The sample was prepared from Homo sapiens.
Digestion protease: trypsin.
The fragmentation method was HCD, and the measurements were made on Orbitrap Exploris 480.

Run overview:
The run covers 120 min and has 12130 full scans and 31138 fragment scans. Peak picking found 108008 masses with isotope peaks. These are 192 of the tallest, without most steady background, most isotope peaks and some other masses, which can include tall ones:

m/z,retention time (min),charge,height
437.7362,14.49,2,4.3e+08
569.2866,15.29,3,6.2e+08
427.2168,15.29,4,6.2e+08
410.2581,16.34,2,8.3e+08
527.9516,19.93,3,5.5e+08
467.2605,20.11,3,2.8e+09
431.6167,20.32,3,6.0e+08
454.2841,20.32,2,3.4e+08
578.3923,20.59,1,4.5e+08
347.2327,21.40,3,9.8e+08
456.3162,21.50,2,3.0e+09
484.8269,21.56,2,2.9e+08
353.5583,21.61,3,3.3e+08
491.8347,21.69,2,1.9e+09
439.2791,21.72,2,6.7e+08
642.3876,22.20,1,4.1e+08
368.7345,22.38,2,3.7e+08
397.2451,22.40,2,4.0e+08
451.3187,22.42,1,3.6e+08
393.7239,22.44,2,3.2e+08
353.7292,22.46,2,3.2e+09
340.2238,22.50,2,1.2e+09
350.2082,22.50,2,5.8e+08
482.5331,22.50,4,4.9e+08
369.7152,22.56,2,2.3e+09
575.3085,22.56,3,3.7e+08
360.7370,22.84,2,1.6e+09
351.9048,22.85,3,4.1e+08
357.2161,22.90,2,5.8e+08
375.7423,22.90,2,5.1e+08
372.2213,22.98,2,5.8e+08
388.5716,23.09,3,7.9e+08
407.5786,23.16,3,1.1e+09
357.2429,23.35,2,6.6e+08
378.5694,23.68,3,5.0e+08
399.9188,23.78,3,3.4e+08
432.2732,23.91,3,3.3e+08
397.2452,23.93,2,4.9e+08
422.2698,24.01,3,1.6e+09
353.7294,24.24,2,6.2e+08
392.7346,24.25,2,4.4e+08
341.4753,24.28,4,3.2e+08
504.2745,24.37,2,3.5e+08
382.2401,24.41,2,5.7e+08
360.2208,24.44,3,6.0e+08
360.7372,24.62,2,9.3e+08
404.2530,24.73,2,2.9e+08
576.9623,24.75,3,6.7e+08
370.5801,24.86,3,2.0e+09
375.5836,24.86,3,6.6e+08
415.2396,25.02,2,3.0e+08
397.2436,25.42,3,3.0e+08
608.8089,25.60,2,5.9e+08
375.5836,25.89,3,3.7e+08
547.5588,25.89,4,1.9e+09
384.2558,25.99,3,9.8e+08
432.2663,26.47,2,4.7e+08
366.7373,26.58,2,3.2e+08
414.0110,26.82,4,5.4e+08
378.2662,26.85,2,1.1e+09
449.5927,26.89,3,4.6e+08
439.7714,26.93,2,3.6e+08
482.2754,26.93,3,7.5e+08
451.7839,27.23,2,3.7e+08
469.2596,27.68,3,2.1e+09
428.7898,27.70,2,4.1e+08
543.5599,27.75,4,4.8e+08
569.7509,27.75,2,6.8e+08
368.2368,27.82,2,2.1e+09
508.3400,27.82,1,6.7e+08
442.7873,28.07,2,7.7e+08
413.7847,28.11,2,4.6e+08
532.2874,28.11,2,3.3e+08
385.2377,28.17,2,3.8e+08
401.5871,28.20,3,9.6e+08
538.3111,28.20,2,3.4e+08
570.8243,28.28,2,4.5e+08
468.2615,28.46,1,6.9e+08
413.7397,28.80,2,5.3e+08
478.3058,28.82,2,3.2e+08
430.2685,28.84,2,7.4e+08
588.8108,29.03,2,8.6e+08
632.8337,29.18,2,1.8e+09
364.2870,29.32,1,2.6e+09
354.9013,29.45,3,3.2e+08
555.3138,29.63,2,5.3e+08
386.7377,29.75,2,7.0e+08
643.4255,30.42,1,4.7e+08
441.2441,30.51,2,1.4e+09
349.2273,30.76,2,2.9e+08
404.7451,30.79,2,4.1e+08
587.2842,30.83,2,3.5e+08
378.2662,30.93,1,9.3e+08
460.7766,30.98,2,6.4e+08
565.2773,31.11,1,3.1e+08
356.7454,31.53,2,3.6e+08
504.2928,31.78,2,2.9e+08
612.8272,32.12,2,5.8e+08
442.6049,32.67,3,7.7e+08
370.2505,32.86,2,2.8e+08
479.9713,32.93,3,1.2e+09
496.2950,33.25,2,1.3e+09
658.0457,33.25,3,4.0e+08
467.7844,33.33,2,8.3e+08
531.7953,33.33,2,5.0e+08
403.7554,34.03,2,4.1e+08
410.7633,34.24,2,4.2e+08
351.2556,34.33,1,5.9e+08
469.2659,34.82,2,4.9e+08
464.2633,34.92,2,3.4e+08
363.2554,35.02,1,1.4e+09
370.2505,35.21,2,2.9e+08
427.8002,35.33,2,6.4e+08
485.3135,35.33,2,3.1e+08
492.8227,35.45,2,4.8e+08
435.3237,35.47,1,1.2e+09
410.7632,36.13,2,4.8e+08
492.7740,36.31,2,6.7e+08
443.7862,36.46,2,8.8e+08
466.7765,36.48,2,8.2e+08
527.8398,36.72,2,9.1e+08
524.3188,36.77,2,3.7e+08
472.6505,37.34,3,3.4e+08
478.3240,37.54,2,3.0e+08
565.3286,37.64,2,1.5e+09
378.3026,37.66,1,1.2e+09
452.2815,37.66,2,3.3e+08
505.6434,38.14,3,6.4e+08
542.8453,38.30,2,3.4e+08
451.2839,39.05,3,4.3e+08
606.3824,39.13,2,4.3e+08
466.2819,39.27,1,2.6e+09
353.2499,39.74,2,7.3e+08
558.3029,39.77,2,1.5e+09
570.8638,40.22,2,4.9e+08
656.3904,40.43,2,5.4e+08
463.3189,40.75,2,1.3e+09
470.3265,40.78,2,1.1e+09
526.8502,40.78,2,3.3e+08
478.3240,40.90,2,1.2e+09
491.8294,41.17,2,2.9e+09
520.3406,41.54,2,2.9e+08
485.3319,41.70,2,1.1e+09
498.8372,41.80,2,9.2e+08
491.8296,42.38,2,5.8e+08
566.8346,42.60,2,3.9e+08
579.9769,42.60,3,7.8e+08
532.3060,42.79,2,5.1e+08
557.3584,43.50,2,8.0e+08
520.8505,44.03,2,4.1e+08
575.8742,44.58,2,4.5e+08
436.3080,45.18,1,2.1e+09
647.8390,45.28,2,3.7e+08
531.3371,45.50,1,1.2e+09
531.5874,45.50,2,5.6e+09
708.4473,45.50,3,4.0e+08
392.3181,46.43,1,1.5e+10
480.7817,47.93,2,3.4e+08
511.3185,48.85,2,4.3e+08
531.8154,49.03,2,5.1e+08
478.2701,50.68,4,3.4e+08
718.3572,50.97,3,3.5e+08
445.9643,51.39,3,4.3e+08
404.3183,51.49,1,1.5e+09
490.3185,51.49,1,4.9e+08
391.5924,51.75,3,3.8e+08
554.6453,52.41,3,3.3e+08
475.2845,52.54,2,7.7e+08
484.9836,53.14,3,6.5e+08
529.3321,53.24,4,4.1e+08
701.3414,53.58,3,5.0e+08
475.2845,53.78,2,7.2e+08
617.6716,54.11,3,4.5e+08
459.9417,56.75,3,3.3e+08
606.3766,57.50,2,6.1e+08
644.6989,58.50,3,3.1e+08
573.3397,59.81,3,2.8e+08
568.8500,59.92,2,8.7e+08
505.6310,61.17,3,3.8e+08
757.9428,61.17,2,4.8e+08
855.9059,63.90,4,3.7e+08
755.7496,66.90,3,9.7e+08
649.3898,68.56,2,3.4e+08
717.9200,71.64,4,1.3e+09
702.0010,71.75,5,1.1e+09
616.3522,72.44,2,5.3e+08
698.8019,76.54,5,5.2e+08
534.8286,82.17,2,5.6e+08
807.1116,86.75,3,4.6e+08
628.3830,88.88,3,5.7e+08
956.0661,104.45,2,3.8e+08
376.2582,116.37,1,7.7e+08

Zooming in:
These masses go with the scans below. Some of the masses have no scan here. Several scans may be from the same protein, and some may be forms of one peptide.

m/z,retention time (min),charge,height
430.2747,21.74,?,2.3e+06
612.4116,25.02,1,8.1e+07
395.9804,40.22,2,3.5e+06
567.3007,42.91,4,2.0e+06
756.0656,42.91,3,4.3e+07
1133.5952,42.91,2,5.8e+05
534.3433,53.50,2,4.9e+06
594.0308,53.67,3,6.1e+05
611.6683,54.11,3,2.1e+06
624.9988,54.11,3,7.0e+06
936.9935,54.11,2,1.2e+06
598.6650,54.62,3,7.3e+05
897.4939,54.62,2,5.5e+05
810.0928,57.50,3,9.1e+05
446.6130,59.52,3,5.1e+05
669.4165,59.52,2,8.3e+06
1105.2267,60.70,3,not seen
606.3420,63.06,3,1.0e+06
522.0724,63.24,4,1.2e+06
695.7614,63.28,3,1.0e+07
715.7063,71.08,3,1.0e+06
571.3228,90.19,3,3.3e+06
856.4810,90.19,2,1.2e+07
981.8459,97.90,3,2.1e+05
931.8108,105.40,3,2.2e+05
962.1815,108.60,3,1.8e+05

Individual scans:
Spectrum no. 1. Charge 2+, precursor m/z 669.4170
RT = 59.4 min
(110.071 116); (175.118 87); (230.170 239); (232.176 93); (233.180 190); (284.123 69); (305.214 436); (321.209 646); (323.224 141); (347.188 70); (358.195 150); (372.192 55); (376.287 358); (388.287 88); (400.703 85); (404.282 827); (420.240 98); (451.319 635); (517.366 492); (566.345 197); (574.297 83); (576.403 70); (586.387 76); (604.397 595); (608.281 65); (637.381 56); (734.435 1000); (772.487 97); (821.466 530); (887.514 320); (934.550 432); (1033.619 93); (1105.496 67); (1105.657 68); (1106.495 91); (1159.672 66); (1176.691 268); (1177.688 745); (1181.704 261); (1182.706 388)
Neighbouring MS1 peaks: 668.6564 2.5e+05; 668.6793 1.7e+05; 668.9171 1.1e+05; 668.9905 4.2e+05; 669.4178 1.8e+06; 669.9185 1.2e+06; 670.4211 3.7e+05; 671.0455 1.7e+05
What it could be:
* (tmtpro)-VLSPADK(tmtpro) (0.99)
Interpreted peaks: y1 451.319, y2 566.345, y3 637.381, y4 734.435, y5 821.466, y6 934.550, b1 404.282, b2 517.366, b3 604.397, b5 772.487, b6 887.514, b3-H2O 586.387, a1 376.287, a3 576.403, int(PAD) 284.123, tag ion 305.214

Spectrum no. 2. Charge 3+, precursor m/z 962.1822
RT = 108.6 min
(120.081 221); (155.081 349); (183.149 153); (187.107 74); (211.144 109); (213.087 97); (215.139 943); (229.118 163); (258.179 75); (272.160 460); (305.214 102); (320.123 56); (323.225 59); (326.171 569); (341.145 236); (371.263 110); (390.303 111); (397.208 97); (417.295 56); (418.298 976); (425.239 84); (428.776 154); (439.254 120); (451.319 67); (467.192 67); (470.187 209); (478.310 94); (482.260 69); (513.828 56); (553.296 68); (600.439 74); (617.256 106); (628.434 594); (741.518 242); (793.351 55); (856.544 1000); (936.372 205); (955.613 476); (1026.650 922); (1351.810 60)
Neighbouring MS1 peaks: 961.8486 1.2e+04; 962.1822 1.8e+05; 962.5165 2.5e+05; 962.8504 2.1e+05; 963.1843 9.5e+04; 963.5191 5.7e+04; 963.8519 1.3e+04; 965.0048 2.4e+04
What it could be:
* (tmtpro)-LPIIDVAPLDVGAPDQEFGFDVGPV (0.90)
Interpreted peaks: y2 215.139, y3 272.160, b1 418.298, b3 628.434, b4 741.518, b5 856.544, b6 955.613, b7 1026.650, b10 1351.810, a1 390.303, a3 600.439, int(GP) 155.081, int(PI-CO) 183.149, int(PI) 211.144, int(PD) 213.087, int(ID) 229.118, int(GFD) 320.123, int(PLD) 326.171, int(PDQ) 341.145, int(APLD) 397.208, int(PLDV) 425.239, int(PIID) 439.254, int(FGFD) 467.192, int(PDQE) 470.187, int(PLDVG) 482.260, int(PLDVGA) 553.296, int(PDQEF) 617.256, imm F 120.081, tag ion 305.214

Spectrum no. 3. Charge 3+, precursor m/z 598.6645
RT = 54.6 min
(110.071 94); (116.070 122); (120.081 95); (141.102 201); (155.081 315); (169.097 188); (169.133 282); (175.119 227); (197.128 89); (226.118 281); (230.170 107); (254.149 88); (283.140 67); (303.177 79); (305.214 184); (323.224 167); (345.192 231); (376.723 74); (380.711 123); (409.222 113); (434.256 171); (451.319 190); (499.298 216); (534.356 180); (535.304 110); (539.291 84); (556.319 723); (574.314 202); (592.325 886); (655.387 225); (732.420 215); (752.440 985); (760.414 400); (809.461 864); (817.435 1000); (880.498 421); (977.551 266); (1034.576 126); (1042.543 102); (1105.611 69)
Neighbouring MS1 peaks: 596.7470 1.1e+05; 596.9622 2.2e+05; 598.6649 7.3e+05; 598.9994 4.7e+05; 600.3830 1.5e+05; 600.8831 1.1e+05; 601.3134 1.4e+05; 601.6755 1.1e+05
What it could be:
* (tmtpro)-ETGPAGPAGPVGPVGAR (0.99)
Interpreted peaks: y1 175.119, y3 303.177, y5 499.298, y6 556.319, y7 655.387, y8 752.440, y8++ 376.723, y9 809.461, y10 880.498, y11 977.551, y12 1034.576, y13 1105.611, b1 434.256, b2 535.304, b3 592.325, b5 760.414, b6 817.435, b9 1042.543, y6-NH3 539.291, b3-H2O 574.314, a5 732.420, int(PA-CO) 141.102, int(GP) 155.081, int(PA) 169.097, int(PV-CO) 169.133, int(PV) 197.128, int(GPA) 226.118, int(GPV) 254.149, int(GPAG) 283.140, tag ion 305.214

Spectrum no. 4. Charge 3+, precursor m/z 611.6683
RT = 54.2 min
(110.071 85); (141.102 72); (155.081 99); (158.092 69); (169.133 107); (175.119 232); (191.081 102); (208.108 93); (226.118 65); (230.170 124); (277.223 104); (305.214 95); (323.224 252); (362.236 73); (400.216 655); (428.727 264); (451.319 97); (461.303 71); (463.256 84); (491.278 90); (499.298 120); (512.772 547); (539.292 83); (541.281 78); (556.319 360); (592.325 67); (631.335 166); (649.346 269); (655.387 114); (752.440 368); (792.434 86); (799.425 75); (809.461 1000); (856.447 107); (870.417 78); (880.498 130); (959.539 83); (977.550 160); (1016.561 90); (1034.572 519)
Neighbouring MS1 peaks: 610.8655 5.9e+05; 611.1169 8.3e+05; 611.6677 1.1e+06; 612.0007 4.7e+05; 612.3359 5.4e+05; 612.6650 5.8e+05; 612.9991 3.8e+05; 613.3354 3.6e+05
What it could be: unidentified

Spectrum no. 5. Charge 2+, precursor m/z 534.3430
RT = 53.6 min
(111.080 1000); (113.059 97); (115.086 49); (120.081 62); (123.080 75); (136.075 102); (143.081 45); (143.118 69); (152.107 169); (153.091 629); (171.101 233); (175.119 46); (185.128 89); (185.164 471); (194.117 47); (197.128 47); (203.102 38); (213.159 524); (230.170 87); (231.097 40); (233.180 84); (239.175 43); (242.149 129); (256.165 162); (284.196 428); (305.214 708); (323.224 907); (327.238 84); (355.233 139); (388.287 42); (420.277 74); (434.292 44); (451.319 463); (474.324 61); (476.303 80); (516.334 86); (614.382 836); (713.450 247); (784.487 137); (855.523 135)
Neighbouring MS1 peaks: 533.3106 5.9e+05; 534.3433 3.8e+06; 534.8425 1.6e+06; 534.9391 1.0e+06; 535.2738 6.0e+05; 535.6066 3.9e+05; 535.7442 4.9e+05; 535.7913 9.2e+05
What it could be:
* VLAAVYK(tmtpro) (0.99)
Interpreted peaks: y1 451.319, y2 614.382, y3 713.450, y4 784.487, y5 855.523, b2 213.159, b3 284.196, b4 355.233, y1-NH3 434.292, a2 185.164, a4 327.238, int(AA-CO) 115.086, int(AA) 143.081, int(LA) 185.128, int(AAV) 242.149, int(LAA) 256.165, imm Y 136.075, tag ion 305.214

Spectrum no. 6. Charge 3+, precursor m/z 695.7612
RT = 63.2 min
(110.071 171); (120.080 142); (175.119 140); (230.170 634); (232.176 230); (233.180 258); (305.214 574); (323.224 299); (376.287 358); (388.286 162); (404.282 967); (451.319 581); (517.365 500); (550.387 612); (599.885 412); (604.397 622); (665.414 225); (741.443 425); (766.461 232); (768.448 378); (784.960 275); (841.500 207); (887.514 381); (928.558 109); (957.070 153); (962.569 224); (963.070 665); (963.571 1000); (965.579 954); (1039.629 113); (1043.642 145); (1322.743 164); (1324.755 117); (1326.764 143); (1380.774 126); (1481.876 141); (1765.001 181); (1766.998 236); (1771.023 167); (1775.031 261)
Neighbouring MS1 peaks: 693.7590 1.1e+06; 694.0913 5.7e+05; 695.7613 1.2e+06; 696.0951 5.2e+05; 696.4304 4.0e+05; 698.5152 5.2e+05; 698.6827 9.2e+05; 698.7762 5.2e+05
Relative to scan 1, the neutral mass is about 747.44 Da heavier. The peaks in common include scan 1's b1, b2, b3, b6 and y1. Moved by the same mass: scan 1's y4 to 1481.876 (y8 here).
What it could be:
* (tmtpro)-VLSPADK(tmtpro)TN(deam)VK(tmtpro) (0.99)
Interpreted peaks: y1 451.319, y2 550.387, y3 665.414, y4 766.461, y5++ 599.885, y8 1481.876, y8++ 741.443, y9++ 784.960, y10++ 841.500, b1 404.282, b2 517.365, b3 604.397, b6 887.514, b9++ 768.448, a1 376.287, tag ion 305.214

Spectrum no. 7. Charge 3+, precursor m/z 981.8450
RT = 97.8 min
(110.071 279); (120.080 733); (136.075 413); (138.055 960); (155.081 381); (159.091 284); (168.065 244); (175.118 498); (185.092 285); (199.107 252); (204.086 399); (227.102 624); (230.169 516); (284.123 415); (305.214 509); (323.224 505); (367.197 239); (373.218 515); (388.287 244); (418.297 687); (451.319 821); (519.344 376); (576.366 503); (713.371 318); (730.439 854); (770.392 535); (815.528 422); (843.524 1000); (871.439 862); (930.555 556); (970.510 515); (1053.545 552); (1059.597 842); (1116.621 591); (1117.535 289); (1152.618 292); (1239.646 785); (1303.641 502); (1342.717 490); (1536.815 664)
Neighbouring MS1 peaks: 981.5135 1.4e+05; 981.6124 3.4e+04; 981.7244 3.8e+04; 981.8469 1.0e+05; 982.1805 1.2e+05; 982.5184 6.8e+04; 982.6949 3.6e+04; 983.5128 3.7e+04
What it could be:
* (tmtpro)-LTGPGLSEGPEPSISVM(ox)VTGGPWPTR as its M+1 isotope (0.99)
Interpreted peaks: y1 175.118, y3 373.218, y6 713.371, y7 770.392, y8 871.439, y9 970.510, y10 1117.535, y12 1303.641, b1 418.297, b2 519.344, b3 576.366, b5 730.439, b6 843.524, b7 930.555, b8 1059.597, b9 1116.621, b11 1342.717, y10-CH4SO 1053.545, y11-CH4SO 1152.618, y12-CH4SO 1239.646, y15-CH4SO 1536.815, a6 815.528, int(GP) 155.081, int(PS) 185.092, int(PT) 199.107, int(PE) 227.102, int(EGP) 284.123, imm W 159.091, tag ion 305.214

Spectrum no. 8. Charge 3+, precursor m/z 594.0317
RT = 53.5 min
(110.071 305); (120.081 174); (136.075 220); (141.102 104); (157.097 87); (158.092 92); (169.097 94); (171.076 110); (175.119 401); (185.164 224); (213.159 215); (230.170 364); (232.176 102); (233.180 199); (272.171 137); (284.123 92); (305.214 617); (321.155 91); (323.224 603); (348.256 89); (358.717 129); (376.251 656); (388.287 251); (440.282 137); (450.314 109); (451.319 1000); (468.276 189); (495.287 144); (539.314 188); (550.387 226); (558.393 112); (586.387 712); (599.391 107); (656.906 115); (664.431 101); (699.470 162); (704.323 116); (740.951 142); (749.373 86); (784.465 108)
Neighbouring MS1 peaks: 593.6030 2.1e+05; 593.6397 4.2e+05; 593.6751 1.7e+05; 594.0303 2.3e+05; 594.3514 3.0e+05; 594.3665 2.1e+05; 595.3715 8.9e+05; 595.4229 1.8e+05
What it could be:
* VLSPADK(tmtpro)TNVK(tmtpro) (0.99)
Interpreted peaks: y1 451.319, y2 550.387, y3 664.431, y5++ 599.391, y6++ 656.906, y8++ 740.951, y9++ 784.465, b2 213.159, b5 468.276, a2 185.164, int(PAD) 284.123, tag ion 305.214

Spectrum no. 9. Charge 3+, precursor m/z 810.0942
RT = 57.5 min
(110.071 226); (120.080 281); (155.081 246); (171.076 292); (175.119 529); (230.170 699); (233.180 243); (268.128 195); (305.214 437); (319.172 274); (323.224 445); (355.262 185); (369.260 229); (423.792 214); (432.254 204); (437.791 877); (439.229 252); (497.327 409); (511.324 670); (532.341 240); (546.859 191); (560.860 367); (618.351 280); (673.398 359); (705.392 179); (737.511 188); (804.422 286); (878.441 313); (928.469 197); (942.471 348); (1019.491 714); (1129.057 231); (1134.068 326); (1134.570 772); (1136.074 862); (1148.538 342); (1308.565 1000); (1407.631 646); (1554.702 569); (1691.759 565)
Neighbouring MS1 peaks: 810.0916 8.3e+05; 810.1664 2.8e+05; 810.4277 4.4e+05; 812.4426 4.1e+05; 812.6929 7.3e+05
What it could be:
* (tmtpro)-K(tmtpro)HFVC(cam)EGC(cam)EQLLSGR (0.99)
Interpreted peaks: y1 175.119, y3 319.172, y4 432.254, y6 673.398, y9 1019.491, y10 1148.538, y11 1308.565, y12 1407.631, y13 1554.702, y14 1691.759, b1 737.511, b1++ 369.260, b2++ 437.791, b3++ 511.324, b4++ 560.860, b6++ 705.392, b9++ 878.441, b10++ 942.471, precursor-NH3+++ 804.422, imm H 110.071, imm F 120.080, tag ion 305.214

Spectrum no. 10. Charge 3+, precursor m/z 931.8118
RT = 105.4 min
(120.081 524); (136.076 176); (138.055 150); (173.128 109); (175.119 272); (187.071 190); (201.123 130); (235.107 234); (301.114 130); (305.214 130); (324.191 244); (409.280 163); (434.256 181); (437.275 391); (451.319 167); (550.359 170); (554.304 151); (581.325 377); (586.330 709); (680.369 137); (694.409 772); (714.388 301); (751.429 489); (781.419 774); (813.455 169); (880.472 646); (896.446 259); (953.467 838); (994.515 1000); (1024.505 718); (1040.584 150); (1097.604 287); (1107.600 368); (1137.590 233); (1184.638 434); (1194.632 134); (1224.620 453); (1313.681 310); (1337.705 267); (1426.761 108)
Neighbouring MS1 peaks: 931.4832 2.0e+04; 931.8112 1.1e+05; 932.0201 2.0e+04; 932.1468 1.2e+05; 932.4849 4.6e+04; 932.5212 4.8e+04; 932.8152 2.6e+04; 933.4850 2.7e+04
What it could be:
* (tmtpro)-EFLGENISN(deam)FLSLAGN(deam)TYQLTR (0.90)
Interpreted peaks: y1 175.119, y5 680.369, y6 781.419, y7 896.446, y8 953.467, y9 1024.505, y10 1137.590, y11 1224.620, y12 1337.705, b1 434.256, b2 581.325, b3 694.409, b4 751.429, b5 880.472, b6 994.515, b7 1107.600, b8 1194.632, int(IS-CO) 173.128, int(GE) 187.071, int(IS) 201.123, int(GEN) 301.114, imm F 120.081, imm Y 136.076, tag ion 305.214

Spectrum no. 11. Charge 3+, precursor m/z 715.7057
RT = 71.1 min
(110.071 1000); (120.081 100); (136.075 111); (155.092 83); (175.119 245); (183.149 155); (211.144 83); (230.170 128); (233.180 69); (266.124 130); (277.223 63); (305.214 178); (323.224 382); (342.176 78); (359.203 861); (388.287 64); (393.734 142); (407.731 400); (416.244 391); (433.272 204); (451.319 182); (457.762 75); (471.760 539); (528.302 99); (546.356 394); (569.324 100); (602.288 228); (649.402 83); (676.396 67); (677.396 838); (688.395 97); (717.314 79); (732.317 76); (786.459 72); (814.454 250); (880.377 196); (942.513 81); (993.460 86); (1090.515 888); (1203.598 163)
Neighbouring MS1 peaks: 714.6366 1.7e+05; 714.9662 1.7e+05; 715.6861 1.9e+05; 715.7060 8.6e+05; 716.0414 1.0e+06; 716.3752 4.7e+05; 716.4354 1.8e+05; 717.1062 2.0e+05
What it could be:
* (tmtpro)-QLMHQLPIYDQDPSR (0.99)
Interpreted peaks: y1 175.119, y3 359.203, y5 602.288, y6 717.314, y7 880.377, y8 993.460, y9 1090.515, y10 1203.598, b1 433.272, b2 546.356, b3 677.396, b4 814.454, b4++ 407.731, b5 942.513, b5++ 471.760, b6++ 528.302, y3-NH3 342.176, a3 649.402, a4 786.459, int(LP-CO) 183.149, int(LP) 211.144, int(HQ) 266.124, int(PIYDQD) 732.317, imm H 110.071, imm Y 136.075, tag ion 305.214

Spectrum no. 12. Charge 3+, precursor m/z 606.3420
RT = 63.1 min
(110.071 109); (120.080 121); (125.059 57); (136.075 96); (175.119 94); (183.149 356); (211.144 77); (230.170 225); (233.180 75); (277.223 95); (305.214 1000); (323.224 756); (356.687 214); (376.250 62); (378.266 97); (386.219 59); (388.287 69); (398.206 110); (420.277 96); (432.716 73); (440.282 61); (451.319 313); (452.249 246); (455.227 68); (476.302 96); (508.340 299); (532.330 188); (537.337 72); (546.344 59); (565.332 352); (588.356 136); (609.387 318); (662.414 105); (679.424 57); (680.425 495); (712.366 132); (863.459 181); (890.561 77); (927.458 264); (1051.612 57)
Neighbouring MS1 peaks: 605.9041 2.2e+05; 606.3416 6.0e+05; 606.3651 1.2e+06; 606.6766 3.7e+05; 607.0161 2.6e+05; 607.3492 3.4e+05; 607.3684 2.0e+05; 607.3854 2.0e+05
What it could be:
* (tmtpro)-M(ox)IM(ox)TNPIATGK(tmtpro) (0.99)
Interpreted peaks: y1 451.319, y2 508.340, y3 609.387, y4 680.425, y6 890.561, b1 452.249, b2 565.332, b3 712.366, b5 927.458, y4-H2O 662.414, b5-CH4SO 863.459, a2 537.337, tag ion 305.214

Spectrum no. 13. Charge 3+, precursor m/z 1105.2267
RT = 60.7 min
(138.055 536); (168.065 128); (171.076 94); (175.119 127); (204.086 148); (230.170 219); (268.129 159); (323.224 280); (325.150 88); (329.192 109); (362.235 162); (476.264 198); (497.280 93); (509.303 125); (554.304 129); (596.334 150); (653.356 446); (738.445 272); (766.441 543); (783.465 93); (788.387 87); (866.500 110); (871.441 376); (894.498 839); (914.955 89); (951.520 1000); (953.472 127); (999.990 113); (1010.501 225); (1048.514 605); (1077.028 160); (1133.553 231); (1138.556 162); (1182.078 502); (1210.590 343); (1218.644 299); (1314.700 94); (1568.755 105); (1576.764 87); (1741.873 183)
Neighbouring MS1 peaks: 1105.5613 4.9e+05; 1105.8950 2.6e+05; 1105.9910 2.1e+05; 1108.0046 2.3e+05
What it could be:
* (tmtpro)-GHRGFSGLQGPPGPPGSPGEQGPSGASGPAGPR as its M+2 isotope (0.90)
Interpreted peaks: y1 175.119, y3 329.192, y5 497.280, y6 554.304, y11 953.472, y12 1010.501, y13 1138.556, b1 362.235

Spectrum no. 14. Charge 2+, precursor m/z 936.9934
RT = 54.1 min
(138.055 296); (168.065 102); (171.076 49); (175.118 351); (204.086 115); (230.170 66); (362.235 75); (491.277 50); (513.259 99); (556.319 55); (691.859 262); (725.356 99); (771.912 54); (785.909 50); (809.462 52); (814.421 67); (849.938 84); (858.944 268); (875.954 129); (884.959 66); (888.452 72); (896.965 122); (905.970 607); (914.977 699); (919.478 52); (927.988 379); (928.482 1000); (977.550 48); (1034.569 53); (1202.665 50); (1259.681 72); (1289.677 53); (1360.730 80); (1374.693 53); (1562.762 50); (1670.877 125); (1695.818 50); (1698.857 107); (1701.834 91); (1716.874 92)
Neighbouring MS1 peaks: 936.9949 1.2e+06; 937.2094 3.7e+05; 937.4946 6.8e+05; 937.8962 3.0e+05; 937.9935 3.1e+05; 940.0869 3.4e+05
Relative to scan 3, the neutral mass is about 79.00 Da heavier. Recurring here: scan 3's y1, y6, y9, y11 and y12. Shifted by that mass: that scan's b1 to 513.259 (b2 here).
What it could be:
* (tmtpro)-GETGPAGPAGPVGPVGAR plus a sodium ion in place of a proton (+21.982 Da), site not determined (0.90)
Interpreted peaks: y1 175.118, y6 556.319, y9 809.462, y11 977.550, y12 1034.569, y14 1202.665, y15 1259.681, y16 1360.730, b1 362.235, b2 513.259, b13 1374.693, b17 1698.857, a17 1670.877, precursor-H2O++ 927.988, precursor-NH3++ 928.482

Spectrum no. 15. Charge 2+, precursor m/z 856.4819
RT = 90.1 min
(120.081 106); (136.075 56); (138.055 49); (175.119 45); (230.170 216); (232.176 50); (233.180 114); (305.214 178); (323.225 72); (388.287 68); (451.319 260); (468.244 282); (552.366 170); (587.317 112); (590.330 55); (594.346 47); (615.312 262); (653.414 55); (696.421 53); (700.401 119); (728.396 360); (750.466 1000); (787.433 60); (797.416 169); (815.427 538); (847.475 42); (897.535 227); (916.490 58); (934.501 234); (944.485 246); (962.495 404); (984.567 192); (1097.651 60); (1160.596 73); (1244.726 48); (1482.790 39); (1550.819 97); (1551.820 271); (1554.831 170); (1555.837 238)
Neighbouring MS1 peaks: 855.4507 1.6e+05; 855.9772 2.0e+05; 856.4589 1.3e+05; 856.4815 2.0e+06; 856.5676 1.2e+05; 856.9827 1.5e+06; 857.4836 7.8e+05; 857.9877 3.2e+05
What it could be:
* (tmtpro)-M(diox)FLSFPTTK(tmtpro) (0.90)
Interpreted peaks: y1 451.319, y2 552.366, y3 653.414, y4 750.466, y5 897.535, y6 984.567, y7 1097.651, y8 1244.726, b1 468.244, b2 615.312, b3 728.396, b4 815.427, b5 962.495, b7 1160.596, b4-H2O 797.416, b5-H2O 944.485, a2 587.317, a3 700.401, a4 787.433, a5 934.501, precursor-H2O++ 847.475, imm F 120.081, tag ion 305.214

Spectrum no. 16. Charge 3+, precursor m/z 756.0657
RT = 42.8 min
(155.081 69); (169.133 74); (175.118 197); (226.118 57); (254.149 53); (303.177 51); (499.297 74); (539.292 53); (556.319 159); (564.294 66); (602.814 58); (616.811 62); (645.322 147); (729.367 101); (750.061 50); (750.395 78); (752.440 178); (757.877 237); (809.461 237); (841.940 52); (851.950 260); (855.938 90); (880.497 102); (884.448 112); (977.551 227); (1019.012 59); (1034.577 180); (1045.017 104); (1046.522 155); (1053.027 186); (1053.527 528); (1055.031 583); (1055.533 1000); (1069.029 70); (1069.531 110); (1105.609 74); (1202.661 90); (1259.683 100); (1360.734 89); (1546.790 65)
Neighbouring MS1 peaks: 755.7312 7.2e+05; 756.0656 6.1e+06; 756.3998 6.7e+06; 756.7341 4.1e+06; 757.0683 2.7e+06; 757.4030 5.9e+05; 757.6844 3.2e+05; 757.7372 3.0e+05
Compared with scan 3, the neutral mass is about 472.20 Da heavier. Shared peaks include that scan's y5, y6, y8, y9, y10, y11, y12 and y13.
What it could be:
* (tmtpro)-SGDRGETGPAGPAGPVGPVGAR (0.99)
Interpreted peaks: y1 175.118, y3 303.177, y5 499.297, y6 556.319, y8 752.440, y9 809.461, y10 880.497, y11 977.551, y12 1034.577, y13 1105.609, y14 1202.661, y15 1259.683, y16 1360.734, y18 1546.790, y19++ 851.950, b3 564.294, b10++ 616.811, b11++ 645.322, b13++ 729.367, b14++ 757.877, b16++ 855.938, b17++ 884.448, y6-NH3 539.292, precursor-H2O+++ 750.061, precursor-NH3+++ 750.395, int(GP) 155.081, int(GPA) 226.118, int(GPV) 254.149

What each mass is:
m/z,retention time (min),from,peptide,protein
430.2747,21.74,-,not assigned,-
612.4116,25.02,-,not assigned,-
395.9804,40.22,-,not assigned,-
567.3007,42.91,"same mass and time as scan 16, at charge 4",(tmtpro)-SGDRGETGPAGPAGPVGPVGAR,COL1A1
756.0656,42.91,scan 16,(tmtpro)-SGDRGETGPAGPAGPVGPVGAR,COL1A1
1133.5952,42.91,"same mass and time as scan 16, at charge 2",(tmtpro)-SGDRGETGPAGPAGPVGPVGAR,COL1A1
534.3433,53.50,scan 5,VLAAVYK(tmtpro),ALDOA (or a close relative)
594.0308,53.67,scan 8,VLSPADK(tmtpro)TNVK(tmtpro),HBA1 (or a close relative)
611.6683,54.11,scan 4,not assigned,-
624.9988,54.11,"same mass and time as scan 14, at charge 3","(tmtpro)-GETGPAGPAGPVGPVGAR and a sodium ion in place of a proton (+21.982 Da), position not fixed by the fragments",COL1A1
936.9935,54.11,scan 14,"(tmtpro)-GETGPAGPAGPVGPVGAR and a sodium ion in place of a proton (+21.982 Da), position not fixed by the fragments",COL1A1
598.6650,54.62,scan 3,(tmtpro)-ETGPAGPAGPVGPVGAR,COL1A1
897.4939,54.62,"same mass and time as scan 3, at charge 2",(tmtpro)-ETGPAGPAGPVGPVGAR,COL1A1
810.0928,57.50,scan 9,(tmtpro)-K(tmtpro)HFVC(cam)EGC(cam)EQLLSGR,LMCD1
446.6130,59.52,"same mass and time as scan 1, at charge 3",(tmtpro)-VLSPADK(tmtpro),HBA1 (or a close relative)
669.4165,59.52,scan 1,(tmtpro)-VLSPADK(tmtpro),HBA1 (or a close relative)
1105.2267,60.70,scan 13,(tmtpro)-GHRGFSGLQGPPGPPGSPGEQGPSGASGPAGPR as its M+2 isotope,COL1A1
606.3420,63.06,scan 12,(tmtpro)-M(ox)IM(ox)TNPIATGK(tmtpro),LMCD1
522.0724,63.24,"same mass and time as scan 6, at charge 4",(tmtpro)-VLSPADK(tmtpro)TN(deam)VK(tmtpro),HBA1 (or a close relative)
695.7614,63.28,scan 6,(tmtpro)-VLSPADK(tmtpro)TN(deam)VK(tmtpro),HBA1 (or a close relative)
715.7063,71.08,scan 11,(tmtpro)-QLMHQLPIYDQDPSR,LMCD1
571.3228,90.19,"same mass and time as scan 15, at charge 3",(tmtpro)-M(diox)FLSFPTTK(tmtpro),HBA1 (or a close relative)
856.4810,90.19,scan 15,(tmtpro)-M(diox)FLSFPTTK(tmtpro),HBA1 (or a close relative)
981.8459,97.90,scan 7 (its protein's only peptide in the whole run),(tmtpro)-LTGPGLSEGPEPSISVM(ox)VTGGPWPTR as its M+1 isotope,MZB1 (rests on one peptide)
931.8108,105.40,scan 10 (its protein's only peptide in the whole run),(tmtpro)-EFLGENISN(deam)FLSLAGN(deam)TYQLTR,APOL1 (rests on one peptide)
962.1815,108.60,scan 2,(tmtpro)-LPIIDVAPLDVGAPDQEFGFDVGPV,COL1A1

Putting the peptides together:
- Scans 1, 6, 8 and 15: 3 peptides of Hemoglobin subunit alpha (HBA1, P69905). These scans cover residues 2-12 and 33-41 of its 142 residues.
- Scans 2, 3, 13, 14 and 16: 5 peptides of Collagen alpha-1(I) chain (COL1A1, P02452). These scans cover residues 1063-1084, 1109-1141 and 1437-1461 of its 1464 residues.
- Scans 9, 11 and 12: 3 peptides of LIM and cysteine-rich domains protein 1 (LMCD1, Q9NZU5). These scans cover residues 99-109, 156-170 and 331-345 of its 365 residues.